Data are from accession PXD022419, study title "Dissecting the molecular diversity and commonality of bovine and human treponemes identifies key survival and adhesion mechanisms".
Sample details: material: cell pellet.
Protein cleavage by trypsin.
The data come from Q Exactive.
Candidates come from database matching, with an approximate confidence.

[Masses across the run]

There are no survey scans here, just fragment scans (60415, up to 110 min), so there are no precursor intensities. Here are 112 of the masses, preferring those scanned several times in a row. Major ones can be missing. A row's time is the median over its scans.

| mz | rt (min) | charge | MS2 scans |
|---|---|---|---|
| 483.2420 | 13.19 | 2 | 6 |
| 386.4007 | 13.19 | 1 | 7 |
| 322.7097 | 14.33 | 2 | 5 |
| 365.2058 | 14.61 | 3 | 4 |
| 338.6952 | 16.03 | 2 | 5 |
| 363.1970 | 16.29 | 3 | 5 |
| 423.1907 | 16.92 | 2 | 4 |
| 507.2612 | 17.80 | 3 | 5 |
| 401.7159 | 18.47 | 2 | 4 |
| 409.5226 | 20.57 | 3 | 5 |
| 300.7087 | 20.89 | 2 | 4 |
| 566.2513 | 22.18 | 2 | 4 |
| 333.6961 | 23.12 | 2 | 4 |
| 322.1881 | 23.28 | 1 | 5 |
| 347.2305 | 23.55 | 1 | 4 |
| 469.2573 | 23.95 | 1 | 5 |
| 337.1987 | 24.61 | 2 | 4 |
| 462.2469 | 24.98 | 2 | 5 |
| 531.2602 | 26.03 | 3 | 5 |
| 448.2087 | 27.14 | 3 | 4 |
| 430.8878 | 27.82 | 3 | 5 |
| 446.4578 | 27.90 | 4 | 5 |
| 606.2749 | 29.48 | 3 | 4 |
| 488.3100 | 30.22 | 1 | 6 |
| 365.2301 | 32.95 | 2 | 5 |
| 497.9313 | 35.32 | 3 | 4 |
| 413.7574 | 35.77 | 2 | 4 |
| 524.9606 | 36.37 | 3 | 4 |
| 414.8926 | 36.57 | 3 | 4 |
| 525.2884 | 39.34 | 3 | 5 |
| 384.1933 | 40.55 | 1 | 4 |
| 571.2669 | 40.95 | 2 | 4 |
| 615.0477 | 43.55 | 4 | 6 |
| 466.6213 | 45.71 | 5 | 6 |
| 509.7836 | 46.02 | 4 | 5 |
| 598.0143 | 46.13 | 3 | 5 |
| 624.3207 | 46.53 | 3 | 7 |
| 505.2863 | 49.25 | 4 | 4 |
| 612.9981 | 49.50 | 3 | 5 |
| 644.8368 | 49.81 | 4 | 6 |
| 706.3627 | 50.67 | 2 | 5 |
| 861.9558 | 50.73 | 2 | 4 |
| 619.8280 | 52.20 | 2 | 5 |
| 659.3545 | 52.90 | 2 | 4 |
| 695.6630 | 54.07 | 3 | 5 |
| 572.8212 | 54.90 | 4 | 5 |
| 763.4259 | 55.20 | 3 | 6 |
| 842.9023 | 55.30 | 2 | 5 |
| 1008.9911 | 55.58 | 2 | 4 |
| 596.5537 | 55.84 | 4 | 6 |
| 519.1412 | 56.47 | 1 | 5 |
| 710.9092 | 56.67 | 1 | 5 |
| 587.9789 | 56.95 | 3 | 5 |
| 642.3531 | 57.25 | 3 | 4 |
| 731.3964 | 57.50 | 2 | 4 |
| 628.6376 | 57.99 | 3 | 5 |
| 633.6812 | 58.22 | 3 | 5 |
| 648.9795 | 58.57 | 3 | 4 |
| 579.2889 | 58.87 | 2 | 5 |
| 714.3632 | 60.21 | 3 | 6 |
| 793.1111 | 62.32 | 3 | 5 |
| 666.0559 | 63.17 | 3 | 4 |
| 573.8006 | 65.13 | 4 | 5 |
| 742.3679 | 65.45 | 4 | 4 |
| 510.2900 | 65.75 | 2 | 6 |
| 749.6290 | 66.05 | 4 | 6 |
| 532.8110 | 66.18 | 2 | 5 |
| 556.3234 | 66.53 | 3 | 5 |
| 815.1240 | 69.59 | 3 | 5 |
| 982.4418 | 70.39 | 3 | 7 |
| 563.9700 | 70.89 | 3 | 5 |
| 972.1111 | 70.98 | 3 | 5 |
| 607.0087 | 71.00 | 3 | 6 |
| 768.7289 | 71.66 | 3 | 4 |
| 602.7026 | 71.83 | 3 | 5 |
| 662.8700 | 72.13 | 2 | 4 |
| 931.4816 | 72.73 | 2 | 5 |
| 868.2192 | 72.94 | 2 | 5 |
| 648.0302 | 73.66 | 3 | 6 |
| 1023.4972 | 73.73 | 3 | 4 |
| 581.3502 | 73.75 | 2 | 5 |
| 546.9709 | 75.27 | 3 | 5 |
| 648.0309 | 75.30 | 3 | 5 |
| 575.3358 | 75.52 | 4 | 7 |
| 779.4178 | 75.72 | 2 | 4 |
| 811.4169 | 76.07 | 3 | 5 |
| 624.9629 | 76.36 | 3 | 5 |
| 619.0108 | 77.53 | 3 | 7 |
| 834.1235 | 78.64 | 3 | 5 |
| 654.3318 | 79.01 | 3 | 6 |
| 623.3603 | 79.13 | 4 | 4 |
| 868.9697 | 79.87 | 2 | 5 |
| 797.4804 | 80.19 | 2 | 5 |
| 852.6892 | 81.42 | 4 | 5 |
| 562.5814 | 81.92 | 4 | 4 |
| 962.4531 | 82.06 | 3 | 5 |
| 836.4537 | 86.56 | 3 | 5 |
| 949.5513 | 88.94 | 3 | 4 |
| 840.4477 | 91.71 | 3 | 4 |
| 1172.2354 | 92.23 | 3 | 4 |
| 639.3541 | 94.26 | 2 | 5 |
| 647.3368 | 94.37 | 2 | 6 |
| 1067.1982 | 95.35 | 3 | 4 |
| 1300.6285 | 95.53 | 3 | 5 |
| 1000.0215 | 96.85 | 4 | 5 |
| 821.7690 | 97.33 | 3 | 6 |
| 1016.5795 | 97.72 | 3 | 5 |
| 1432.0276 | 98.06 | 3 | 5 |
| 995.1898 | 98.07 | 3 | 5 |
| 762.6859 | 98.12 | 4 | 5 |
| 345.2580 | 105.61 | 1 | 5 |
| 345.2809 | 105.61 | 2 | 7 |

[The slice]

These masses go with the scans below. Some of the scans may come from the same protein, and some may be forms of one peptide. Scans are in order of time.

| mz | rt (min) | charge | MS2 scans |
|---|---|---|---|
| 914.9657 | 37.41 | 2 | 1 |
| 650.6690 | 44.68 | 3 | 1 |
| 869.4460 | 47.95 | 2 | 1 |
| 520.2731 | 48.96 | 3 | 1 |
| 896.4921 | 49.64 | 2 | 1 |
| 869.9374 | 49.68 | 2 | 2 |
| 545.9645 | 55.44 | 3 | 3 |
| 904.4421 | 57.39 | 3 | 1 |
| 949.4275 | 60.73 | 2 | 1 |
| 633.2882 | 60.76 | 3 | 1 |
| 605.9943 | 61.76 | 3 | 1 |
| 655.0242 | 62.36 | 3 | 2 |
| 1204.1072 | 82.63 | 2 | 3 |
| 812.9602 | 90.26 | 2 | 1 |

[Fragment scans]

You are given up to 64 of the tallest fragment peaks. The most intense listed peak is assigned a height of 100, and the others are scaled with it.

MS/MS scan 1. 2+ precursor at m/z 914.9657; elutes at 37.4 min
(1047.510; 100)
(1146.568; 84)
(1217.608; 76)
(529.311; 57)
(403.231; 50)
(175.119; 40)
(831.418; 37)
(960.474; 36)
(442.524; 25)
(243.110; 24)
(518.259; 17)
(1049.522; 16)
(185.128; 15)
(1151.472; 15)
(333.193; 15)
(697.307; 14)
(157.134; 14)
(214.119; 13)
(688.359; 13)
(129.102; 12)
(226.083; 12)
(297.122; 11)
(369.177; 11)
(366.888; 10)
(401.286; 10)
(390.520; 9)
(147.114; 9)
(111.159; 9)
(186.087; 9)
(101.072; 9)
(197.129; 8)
Matched peaks: y1 +R = 175.12, y3 +VE = 403.23, y4 +D = 518.26, y6 +GI = 688.36, y9 +NSA = 960.47, y10 +S = 1047.51, y11 +V = 1146.57, y12 +A = 1217.61, b2 +AI = 185.13, a2 = 157.13, GQ internal = 186.09, QN internal = 243.11, immonium Q = 101.07
Best hit: AIGQNQAVSNSAGIDVER
Confidence in the match: confident, 99%
Next best: n/a
From: ABC transporter permease (FUT82_04220, A0AAE6IS68, Treponema phagedenis)

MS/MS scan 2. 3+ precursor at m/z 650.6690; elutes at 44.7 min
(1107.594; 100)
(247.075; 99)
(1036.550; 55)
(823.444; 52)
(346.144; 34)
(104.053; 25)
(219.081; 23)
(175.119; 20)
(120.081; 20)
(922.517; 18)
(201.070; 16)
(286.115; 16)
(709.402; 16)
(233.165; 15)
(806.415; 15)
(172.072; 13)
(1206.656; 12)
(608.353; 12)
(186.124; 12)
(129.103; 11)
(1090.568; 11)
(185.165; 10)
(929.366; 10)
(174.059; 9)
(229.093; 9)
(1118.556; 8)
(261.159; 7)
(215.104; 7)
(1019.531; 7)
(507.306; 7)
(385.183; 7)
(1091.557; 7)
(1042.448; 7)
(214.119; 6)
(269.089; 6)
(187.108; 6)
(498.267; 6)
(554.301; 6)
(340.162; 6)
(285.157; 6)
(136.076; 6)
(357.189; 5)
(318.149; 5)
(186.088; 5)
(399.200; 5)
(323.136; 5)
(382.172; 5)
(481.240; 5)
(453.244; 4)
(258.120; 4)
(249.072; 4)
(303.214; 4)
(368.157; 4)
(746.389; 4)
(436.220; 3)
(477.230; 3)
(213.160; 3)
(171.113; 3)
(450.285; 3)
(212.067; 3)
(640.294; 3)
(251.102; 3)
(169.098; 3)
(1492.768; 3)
Matched peaks: y1 +R = 175.12, y2 +K = 303.21, y3 +F = 450.29, y4 +G = 507.31, y5 +T = 608.35, y6 +T = 709.40, y7 +N = 823.44, y8 +V = 922.52, y9 +N = 1036.55, y10 +A = 1107.59, y10^2 = 554.30, y11 +V = 1206.66, y14^2 +GNN = 746.39, b2 +MD = 247.08, b3 +V = 346.14, y7-NH3 = 806.42, y8-NH3^2 = 453.24, y9-NH3 = 1019.53, y10-NH3 = 1090.57, a2 = 219.08, a3 = 318.15, IG internal = 171.11, GN internal = 172.07, VI-CO internal = 185.17, AN internal = 186.09, NV-CO internal = 186.12, DV-CO internal = 187.11, VI internal = 213.16, NV internal = 214.12, DV internal = 215.10, NN internal = 229.09, IGN internal = 285.16, GNN internal = 286.12, GNNV internal = 385.18, IGNN internal = 399.20, immonium M = 104.05, immonium F = 120.08
Best hit: MDVIGNNVANVNTTGFKR
Confidence in the match: confident, 99%
Next best: n/a
From: Flagellar hook protein FlgE (flgE, Q56326, Treponema phagedenis)

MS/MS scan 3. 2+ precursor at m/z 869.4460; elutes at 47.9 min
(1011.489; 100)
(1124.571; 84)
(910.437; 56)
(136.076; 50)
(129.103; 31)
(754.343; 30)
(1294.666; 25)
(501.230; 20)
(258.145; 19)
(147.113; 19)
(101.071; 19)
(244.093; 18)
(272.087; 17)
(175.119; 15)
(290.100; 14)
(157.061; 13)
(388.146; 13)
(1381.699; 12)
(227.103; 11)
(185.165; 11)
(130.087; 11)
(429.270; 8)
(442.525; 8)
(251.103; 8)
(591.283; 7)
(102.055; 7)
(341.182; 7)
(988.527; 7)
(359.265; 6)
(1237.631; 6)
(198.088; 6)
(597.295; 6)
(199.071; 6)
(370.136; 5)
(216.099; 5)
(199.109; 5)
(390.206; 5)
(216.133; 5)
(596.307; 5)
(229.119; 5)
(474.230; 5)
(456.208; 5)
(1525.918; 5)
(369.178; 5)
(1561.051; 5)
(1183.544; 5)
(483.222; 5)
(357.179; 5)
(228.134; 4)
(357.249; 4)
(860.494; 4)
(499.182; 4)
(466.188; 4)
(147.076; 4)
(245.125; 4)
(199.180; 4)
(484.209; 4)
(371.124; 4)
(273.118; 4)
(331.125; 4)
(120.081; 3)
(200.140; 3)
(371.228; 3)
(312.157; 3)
Matched peaks: y1 +R = 175.12, y4 +GAS = 390.21, y6 +SN = 591.28, y7 +Y = 754.34, y9 +GV = 910.44, y10 +T = 1011.49, y11 +I = 1124.57, y12 +I = 1237.63, y13 +G = 1294.67, y14 +S = 1381.70, b2 +ID = 229.12, b3 +Q = 357.18, b5 +SG = 501.23, y2-NH3 = 245.13, b5-H2O = 483.22, b5-NH3 = 484.21, b6-H2O = 596.31, b6-NH3 = 597.30, QS-H2O internal = 198.09, QS internal = 216.10, DQ internal = 244.09, YS internal = 251.10, SGI internal = 258.15, QSG internal = 273.12, DQS internal = 331.13, SGII internal = 371.23, DQSG internal = 388.15, immonium Q = 101.07, immonium Y = 136.08
Best hit: IDQSGIITGVYSNGASR
Confidence in the match: confident, 99%
Next best: n/a
From: Flagellar hook protein FlgE (flgE, Q56326, Treponema phagedenis)

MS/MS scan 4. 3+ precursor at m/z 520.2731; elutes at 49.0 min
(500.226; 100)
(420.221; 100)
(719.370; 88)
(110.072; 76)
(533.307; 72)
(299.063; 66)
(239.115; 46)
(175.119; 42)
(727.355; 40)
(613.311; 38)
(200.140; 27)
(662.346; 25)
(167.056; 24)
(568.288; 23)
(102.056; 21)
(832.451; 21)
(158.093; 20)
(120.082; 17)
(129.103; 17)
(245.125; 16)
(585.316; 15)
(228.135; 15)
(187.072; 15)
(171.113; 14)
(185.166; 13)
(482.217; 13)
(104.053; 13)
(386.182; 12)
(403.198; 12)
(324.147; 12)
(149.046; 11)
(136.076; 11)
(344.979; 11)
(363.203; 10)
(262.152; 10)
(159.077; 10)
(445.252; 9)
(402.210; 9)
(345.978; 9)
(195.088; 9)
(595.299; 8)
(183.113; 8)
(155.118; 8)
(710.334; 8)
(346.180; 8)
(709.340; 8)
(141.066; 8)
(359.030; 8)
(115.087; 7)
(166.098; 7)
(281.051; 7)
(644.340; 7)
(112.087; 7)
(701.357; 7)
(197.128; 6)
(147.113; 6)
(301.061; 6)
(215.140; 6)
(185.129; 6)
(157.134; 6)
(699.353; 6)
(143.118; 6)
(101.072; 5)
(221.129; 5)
Matched peaks: y1 +R = 175.12, y2 +S = 262.15, y3 +T = 363.20, y4 +G = 420.22, y5 +I = 533.31, y6 +E = 662.35, y7 +G = 719.37, y8 +L = 832.45, b2 +HT = 239.12, b3 +F = 386.18, b4 +N = 500.23, b5 +I = 613.31, b6 +N = 727.36, y1-NH3 = 158.09, y2-NH3 = 245.13, y4-H2O = 402.21, y4-NH3 = 403.20, y6-H2O = 644.34, y7-H2O = 701.36, b4-H2O = 482.22, b5-H2O = 595.30, b6-H2O = 709.34, b6-NH3 = 710.33, a5 = 585.32, GT-H2O internal = 141.07, LG-CO internal = 143.12, GT internal = 159.08, LG internal = 171.11, GE internal = 187.07, NI-CO internal = 200.14, NI internal = 228.14, immonium E = 102.06, immonium H = 110.07, immonium R-NH3 = 112.09, immonium F = 120.08
Best hit: HTFNINLGEIGTSR
Confidence in the match: confident, 99%
Next best: n/a
From: Flagellar hook protein FlgE (flgE, Q56326, Treponema phagedenis)

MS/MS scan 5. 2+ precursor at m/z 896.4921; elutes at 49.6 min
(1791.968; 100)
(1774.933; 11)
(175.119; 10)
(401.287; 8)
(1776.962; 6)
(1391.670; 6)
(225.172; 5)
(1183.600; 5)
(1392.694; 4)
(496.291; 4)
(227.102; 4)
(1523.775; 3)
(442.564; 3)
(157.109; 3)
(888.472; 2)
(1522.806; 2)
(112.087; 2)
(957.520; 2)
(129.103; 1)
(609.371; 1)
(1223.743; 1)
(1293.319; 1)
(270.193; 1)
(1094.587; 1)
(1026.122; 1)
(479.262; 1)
Matched peaks: y1 +R = 175.12, y3 +IL = 401.29, y9 = 957.52, y9^2 = 479.26, y11 +PE = 1183.60, y14 +PEL = 1522.81, b2 +RL = 270.19, b4 +PE = 496.29, b5 +L = 609.37, b13 = 1391.67, y1-H2O = 157.11, parent = 1791.97, immonium R-NH3 = 112.09
Best hit: RLPELPEGANQADILR
Confidence in the match: probable, 90%
Next best: n/a
From: Flagellar hook protein FlgE (flgE, Q56326, Treponema phagedenis)

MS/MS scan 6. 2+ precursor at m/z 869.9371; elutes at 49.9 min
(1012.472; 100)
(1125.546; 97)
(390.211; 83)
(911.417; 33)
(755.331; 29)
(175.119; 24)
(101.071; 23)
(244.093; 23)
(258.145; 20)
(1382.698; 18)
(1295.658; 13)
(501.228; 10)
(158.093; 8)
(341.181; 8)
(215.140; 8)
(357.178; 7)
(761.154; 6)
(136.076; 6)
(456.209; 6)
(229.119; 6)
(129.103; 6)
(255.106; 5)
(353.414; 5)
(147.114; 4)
Relative to scan 3, this peptide measures about 0.98 Da heavier. Shared peaks include scan 3's b2, b3, b5, y1 and y4. Shifted by that mass: that scan's y7 to 755.33, y9 to 911.42, y10 to 1012.47, y11 to 1125.55, y13 to 1295.66.
Matched peaks: y1 +R = 175.12, y4 +GAS = 390.21, y7 +YSN[Deamidated] = 755.33, y9 +GV = 911.42, y9^2 = 456.21, y10 +T = 1012.47, y11 +I = 1125.55, y13 +GI = 1295.66, y14 +S = 1382.70, b2 +ID = 229.12, b3 +Q = 357.18, b5 +SG = 501.23, y1-NH3 = 158.09, IT internal = 215.14, DQ internal = 244.09, SGI internal = 258.15, immonium Q = 101.07, immonium Y = 136.08
Best hit: IDQSGIITGVYSN[Deamidated]GASR
Confidence in the match: confident, 98%
Next best: n/a
From: Flagellar hook protein FlgE (flgE, Q56326, Treponema phagedenis)

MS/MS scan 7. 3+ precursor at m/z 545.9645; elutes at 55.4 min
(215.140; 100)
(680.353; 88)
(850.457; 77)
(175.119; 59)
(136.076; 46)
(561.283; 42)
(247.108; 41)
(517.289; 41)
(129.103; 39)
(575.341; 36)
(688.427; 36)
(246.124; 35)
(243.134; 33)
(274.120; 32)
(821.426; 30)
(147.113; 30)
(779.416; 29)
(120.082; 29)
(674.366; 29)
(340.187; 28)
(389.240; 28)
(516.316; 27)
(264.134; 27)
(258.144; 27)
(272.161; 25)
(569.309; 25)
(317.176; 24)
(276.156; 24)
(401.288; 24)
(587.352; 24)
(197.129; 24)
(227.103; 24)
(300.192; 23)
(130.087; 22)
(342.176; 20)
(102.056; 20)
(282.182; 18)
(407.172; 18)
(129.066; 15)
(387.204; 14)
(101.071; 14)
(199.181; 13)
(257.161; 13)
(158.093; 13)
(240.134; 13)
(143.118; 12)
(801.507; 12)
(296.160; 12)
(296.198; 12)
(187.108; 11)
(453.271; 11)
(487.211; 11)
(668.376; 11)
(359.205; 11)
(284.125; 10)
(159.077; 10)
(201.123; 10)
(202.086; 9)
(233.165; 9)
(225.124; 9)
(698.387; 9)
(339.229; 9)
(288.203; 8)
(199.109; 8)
Compared with scan 5, this peptide measures about 156.10 Da lighter. The peaks in common include scan 5's y1 and y3. Shifted by that mass: that scan's b4 to 340.19 (b3 here), b5 to 453.27 (b4 here).
Matched peaks: y1 +R = 175.12, y2 +L = 288.20, y3 +I = 401.29, y4 +D = 516.32, y5 +A = 587.35, b3 +LPE = 340.19, b4 +L = 453.27, y1-NH3 = 158.09, y6-NH3 = 698.39, immonium Q = 101.07, immonium E = 102.06
Best hit: LPELPEGANQADILR
Confidence in the match: probable, 90%
Next best: n/a
From: Flagellar hook protein FlgE (flgE, Q56326, Treponema phagedenis)
Another precursor seems to contribute: QYILSVLEK, 2+, precursor 546.82. Ions: y1 = 147.11, y2 = 276.16, y3 = 389.24, y5 = 575.34, y6 = 688.43, y7 = 801.51

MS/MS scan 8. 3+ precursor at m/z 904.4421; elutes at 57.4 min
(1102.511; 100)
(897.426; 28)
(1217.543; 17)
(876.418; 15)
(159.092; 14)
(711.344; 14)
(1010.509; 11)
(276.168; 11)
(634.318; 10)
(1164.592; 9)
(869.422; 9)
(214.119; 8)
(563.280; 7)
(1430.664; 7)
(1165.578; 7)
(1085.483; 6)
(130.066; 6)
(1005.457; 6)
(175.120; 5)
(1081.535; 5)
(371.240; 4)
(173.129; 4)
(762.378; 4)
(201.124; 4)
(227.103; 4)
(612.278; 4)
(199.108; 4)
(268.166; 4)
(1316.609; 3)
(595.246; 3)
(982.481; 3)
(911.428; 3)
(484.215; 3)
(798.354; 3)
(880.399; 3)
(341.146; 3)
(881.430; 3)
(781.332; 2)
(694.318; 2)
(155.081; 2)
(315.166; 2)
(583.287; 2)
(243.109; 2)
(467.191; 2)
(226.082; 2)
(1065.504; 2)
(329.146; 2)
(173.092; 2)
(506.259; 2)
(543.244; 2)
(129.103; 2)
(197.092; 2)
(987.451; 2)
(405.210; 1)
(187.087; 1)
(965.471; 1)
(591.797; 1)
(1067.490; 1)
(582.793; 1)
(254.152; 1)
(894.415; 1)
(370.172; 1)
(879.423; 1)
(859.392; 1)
Matched peaks: y1 +R = 175.12, y2 +T = 276.17, y3 +E = 405.21, y4 +T = 506.26, y5 +G = 563.28, y6 +A = 634.32, y7 +Q = 762.38, y8 +N = 876.42, y9 +E = 1005.46, y10 +P = 1102.51, y11 +D = 1217.54, y12 +V = 1316.61, y13 +N = 1430.66, b3 +VPG = 254.15, b6 +TNN = 583.29, b7 +Q = 711.34, b8 +W = 897.43, b9 +L = 1010.51, y8-NH3 = 859.39, y9-H2O = 987.45, y10-NH3 = 1085.48, y10-NH3^2 = 543.24, b7-NH3 = 694.32, b8-NH3 = 880.40, b11-H2O = 1164.59, b11-NH3 = 1165.58, PG internal = 155.08, AT internal = 173.09, TV-CO internal = 173.13, PE-CO internal = 199.11, TV internal = 201.12, VN internal = 214.12, PE internal = 227.10, NQ internal = 243.11, TVN internal = 315.17, NVD internal = 329.15, PEN internal = 341.15, PGTN internal = 370.17, PGTNN internal = 484.22, PGTNNQ internal = 612.28, immonium W = 159.09
Best hit: VPGTNNQWLATVNVDPENQAGTETR
Confidence in the match: confident, 99%
Next best: n/a
From: Flagellar hook protein FlgE (flgE, Q56326, Treponema phagedenis)

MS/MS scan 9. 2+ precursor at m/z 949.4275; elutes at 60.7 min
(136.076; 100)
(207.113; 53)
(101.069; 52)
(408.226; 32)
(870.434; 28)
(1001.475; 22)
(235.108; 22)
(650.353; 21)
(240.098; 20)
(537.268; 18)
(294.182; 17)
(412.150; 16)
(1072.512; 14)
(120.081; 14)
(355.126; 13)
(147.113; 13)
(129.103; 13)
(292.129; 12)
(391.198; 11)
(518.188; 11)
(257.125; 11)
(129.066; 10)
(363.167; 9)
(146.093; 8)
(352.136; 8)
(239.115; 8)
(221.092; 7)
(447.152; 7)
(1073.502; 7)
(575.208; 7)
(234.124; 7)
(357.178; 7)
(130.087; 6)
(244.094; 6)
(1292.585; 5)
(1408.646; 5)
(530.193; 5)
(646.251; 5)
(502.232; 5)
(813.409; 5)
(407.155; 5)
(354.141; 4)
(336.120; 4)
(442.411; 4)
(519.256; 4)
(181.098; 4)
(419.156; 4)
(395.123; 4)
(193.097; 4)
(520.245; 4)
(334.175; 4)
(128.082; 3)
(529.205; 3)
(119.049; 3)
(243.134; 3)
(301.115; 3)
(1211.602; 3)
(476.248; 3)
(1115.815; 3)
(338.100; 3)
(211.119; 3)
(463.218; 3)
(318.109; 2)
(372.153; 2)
Matched peaks: y1 +K = 147.11, y2 +F = 294.18, y3 +N = 408.23, y4 +E = 537.27, y5 +L = 650.35, y6 +Y = 813.41, y7 +G = 870.43, y8 +M = 1001.48, y9 +A = 1072.51, y11 +GY = 1292.59, b2 +AY = 235.11, b3 +Q = 363.17, y1-H2O = 129.10, y1-NH3 = 130.09, y3-NH3 = 391.20, y4-H2O = 519.26, y4-NH3 = 520.25, b6-NH3 = 646.25, a2 = 207.11, GY-CO internal = 193.10, GY internal = 221.09, LE internal = 243.13, QD internal = 244.09, QQ internal = 257.13, YQ internal = 292.13, QDG internal = 301.12, GYL internal = 334.18, DGY internal = 336.12, MGY internal = 352.14, LEN internal = 357.18, QQD internal = 372.15, DGYA internal = 407.16, GYLE internal = 463.22, immonium F = 120.08, immonium Y = 136.08
Best hit: AYQQDGYAMGYLENFK
Confidence in the match: confident, 99%
Next best: n/a
From: Flagellar hook protein FlgE (flgE, Q56326, Treponema phagedenis)

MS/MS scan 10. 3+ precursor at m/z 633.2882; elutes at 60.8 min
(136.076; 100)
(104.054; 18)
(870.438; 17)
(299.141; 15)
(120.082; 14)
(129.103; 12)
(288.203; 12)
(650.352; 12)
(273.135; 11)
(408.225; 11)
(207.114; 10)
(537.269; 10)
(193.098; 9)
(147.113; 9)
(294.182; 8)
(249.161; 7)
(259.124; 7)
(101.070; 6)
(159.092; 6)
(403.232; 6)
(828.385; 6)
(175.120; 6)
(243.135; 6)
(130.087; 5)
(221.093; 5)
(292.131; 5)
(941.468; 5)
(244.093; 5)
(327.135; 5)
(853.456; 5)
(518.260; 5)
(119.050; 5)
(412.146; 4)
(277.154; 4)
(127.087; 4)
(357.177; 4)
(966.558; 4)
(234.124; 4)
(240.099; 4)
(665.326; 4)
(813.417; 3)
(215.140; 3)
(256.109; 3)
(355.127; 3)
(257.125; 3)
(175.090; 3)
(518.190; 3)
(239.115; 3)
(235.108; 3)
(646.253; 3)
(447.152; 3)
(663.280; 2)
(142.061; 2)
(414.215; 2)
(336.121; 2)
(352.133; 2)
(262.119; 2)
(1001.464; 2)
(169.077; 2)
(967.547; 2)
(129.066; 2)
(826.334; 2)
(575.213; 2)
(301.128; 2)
Same neutral mass as scan 9, at another charge and at about the same time. The peaks in common include that scan's b2, y1, y2, y3, y4, y5, y6 and y7.
Matched peaks: y1 +K = 147.11, y2 +F = 294.18, y3 +N = 408.23, y4 +E = 537.27, y5 +L = 650.35, y6 +Y = 813.42, y7 +G = 870.44, b2 +AY = 235.11, b6 = 663.28, b7 +Y = 826.33, y1-H2O = 129.10, y1-NH3 = 130.09, y2-NH3 = 277.15, b6-NH3 = 646.25, a2 = 207.11, GY-CO internal = 193.10, LE-CO internal = 215.14, GY internal = 221.09, NF-CO internal = 234.12, LE internal = 243.14, QD internal = 244.09, QQ internal = 257.13, NF internal = 262.12, YQ internal = 292.13, DGY internal = 336.12, MGY internal = 352.13, LEN internal = 357.18, immonium Q = 101.07, immonium M = 104.05, immonium F = 120.08, immonium Y = 136.08
Best hit: AYQQDGYAMGYLENFK
Confidence in the match: confident, 99%
Next best: n/a
From: Flagellar hook protein FlgE (flgE, Q56326, Treponema phagedenis)

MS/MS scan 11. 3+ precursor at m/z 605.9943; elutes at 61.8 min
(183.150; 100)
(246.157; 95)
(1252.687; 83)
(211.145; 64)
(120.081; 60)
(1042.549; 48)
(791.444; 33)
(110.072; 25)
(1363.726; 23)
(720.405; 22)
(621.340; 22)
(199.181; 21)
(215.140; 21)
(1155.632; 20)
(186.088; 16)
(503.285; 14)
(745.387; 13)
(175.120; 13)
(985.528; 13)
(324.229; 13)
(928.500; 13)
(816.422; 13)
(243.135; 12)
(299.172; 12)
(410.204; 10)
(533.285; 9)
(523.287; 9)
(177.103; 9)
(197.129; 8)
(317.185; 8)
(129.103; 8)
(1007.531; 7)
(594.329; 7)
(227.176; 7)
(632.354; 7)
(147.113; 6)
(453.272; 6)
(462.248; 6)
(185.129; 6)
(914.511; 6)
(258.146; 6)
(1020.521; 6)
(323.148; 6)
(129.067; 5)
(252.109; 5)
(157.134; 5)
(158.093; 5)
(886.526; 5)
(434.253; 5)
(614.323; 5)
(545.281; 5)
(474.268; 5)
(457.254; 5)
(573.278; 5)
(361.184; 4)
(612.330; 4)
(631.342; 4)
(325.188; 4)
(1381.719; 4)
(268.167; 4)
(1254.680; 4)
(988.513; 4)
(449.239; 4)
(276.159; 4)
Matched peaks: y1 +K = 147.11, y2 +E = 276.16, y5 +GGL = 503.29, y6 +Q = 631.34, y7 +N = 745.39, y8 +A = 816.42, y10 +GF = 1020.52, b2 +EI = 243.14, b6 = 612.33, y1-H2O = 129.10, y2-H2O = 258.15, y6-NH3 = 614.32, b4-H2O = 410.20, b5-H2O = 523.29, b6-H2O = 594.33, a2 = 215.14, immonium F = 120.08
Best hit: EIGQLALAGFANQGGLEK
Confidence in the match: confident, 99%
Next best: n/a
From: Flagellar hook protein FlgE (flgE, Q56326, Treponema phagedenis)
Another precursor seems to contribute: IPIIEPIGGHAVFLDAR, 3+, precursor 606.68. Ions: y1 = 175.12, b2 = 211.15, y2 = 246.16, b3 = 324.23, y3 = 361.18, y4 = 474.27, y5 = 621.34, y6 = 720.41, y7 = 791.44, y8 = 928.50, y9 = 985.53, y10 = 1042.55, y11 = 1155.63, y12 = 1252.69, y13 = 1381.72

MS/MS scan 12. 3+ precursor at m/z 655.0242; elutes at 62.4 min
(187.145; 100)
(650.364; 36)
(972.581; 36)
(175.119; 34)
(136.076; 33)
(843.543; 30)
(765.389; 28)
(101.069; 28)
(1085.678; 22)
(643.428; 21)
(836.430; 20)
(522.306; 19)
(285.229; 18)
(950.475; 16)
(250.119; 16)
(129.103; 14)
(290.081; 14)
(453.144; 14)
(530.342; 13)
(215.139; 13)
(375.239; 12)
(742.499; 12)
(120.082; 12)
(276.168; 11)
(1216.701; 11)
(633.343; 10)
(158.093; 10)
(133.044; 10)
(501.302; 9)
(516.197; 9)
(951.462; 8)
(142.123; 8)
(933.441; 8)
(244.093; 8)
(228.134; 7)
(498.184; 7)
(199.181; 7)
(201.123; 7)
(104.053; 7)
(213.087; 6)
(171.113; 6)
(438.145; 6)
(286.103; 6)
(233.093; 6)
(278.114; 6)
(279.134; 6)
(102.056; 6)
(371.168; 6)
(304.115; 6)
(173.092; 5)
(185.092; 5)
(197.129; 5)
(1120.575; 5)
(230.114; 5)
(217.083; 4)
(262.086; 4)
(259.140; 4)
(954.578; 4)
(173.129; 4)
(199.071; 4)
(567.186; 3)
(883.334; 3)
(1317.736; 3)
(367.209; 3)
Matched peaks: y1 +R = 175.12, y4 +NLK = 530.34, y5 +L = 643.43, y6 +V = 742.50, y7 +T = 843.54, y8 +E = 972.58, y9 +L = 1085.68, y10 +M = 1216.70, y11 +T = 1317.74, b2 +TI = 215.14, y1-NH3 = 158.09, y8-H2O = 954.58, y11-H2O^2 = 650.36, b2-H2O = 197.13, a2 = 187.15, TV-CO internal = 173.13, DT-H2O internal = 199.07, TV internal = 201.12, DT internal = 217.08, LN internal = 228.13, QT internal = 230.11, TSD-H2O internal = 286.10, TSD internal = 304.12, immonium E = 102.06, immonium M = 104.05
Best hit: TIQTSDTMLETVLNLKR
Confidence in the match: confident, 99%
Next best: n/a
From: Flagellar hook protein FlgE (flgE, Q56326, Treponema phagedenis)
Another precursor seems to contribute: NYC[Carbamidomethyl]EYLGLNADQFVTR, 3+, precursor 654.98. Ions: y2 = 276.17, b2 = 278.11, y3 = 375.24, b3 = 438.15, y4 = 522.31, b4 = 567.19, y6 = 765.39, y7 = 836.43, y8 = 950.48, y10 = 1120.58

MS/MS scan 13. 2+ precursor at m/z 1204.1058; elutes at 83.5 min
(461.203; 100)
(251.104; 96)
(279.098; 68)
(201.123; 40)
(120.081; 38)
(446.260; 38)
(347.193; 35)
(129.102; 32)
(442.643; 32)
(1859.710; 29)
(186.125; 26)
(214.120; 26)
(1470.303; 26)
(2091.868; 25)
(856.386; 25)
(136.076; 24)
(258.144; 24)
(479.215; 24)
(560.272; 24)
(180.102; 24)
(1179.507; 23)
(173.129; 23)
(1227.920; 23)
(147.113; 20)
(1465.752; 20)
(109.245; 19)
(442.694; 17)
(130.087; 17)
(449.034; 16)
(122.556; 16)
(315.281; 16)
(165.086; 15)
Matched peaks: no assignments
Best hit: none found

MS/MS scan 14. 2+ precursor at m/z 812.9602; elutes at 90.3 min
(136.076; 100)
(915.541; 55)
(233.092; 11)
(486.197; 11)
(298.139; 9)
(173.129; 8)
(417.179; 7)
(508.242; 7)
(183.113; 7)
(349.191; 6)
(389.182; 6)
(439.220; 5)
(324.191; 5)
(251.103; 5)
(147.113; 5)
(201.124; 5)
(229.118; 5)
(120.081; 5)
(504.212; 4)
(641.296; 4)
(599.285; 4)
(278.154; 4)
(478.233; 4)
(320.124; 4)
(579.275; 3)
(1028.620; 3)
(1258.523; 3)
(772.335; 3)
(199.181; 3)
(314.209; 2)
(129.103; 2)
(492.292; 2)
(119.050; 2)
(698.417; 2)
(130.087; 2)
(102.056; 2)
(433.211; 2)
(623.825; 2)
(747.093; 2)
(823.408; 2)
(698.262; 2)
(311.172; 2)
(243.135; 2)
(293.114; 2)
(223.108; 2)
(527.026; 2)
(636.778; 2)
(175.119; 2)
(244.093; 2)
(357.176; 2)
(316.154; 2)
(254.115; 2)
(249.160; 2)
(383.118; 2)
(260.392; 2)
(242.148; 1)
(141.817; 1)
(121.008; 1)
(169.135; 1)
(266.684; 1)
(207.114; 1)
Matched peaks: y1 +R = 175.12, y4 +LGF = 492.29, y8 = 915.54, y9 +L = 1028.62, b3 +[Gln->pyro-Glu]-QVL = 324.19, b4 +D = 439.22, b5-H2O = 508.24, b6-H2O = 579.28, a2 = 183.11, PVN internal = 311.17, immonium F = 120.08
Best hit: [Gln->pyro-Glu]-QVLDSALPVNILGFR
Confidence in the match: probable, 90%
Next best: n/a
From: ABC transporter permease (FUT82_04220, A0AAE6IS68, Treponema phagedenis)

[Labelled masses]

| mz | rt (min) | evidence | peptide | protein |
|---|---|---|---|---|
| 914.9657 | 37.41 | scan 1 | AIGQNQAVSNSAGIDVER | ABC transporter permease (A0AAE6IS68) |
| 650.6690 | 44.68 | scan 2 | MDVIGNNVANVNTTGFKR | flgE |
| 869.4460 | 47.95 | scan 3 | IDQSGIITGVYSNGASR | flgE |
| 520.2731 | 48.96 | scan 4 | HTFNINLGEIGTSR | flgE |
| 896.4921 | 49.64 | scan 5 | RLPELPEGANQADILR | flgE |
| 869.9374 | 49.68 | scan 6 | IDQSGIITGVYSN[Deamidated]GASR | flgE |
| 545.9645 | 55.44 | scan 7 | LPELPEGANQADILR | flgE |
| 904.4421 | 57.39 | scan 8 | VPGTNNQWLATVNVDPENQAGTETR | flgE |
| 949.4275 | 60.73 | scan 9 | AYQQDGYAMGYLENFK | flgE |
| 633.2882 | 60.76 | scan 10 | AYQQDGYAMGYLENFK | flgE |
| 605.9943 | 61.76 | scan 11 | EIGQLALAGFANQGGLEK | flgE |
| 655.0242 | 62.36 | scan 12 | TIQTSDTMLETVLNLKR | flgE |
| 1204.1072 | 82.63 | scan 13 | no label | - |
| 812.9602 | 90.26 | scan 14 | [Gln->pyro-Glu]-QVLDSALPVNILGFR | ABC transporter permease (A0AAE6IS68) |

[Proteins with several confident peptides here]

- Scans 1 and 14: 2 peptides of ABC transporter permease (FUT82_04220, A0AAE6IS68, Treponema phagedenis). These scans cover residues 183-197 and 227-244 of its 373 residues.
- Scans 2, 3, 4, 5, 6, 7, 8, 9, 10, 11 and 12: 9 peptides of Flagellar hook protein FlgE (flgE, Q56326, Treponema phagedenis). These scans cover residues 19-36, 183-198, 224-248, 310-323, 337-387 and 447-463 of its 463 residues.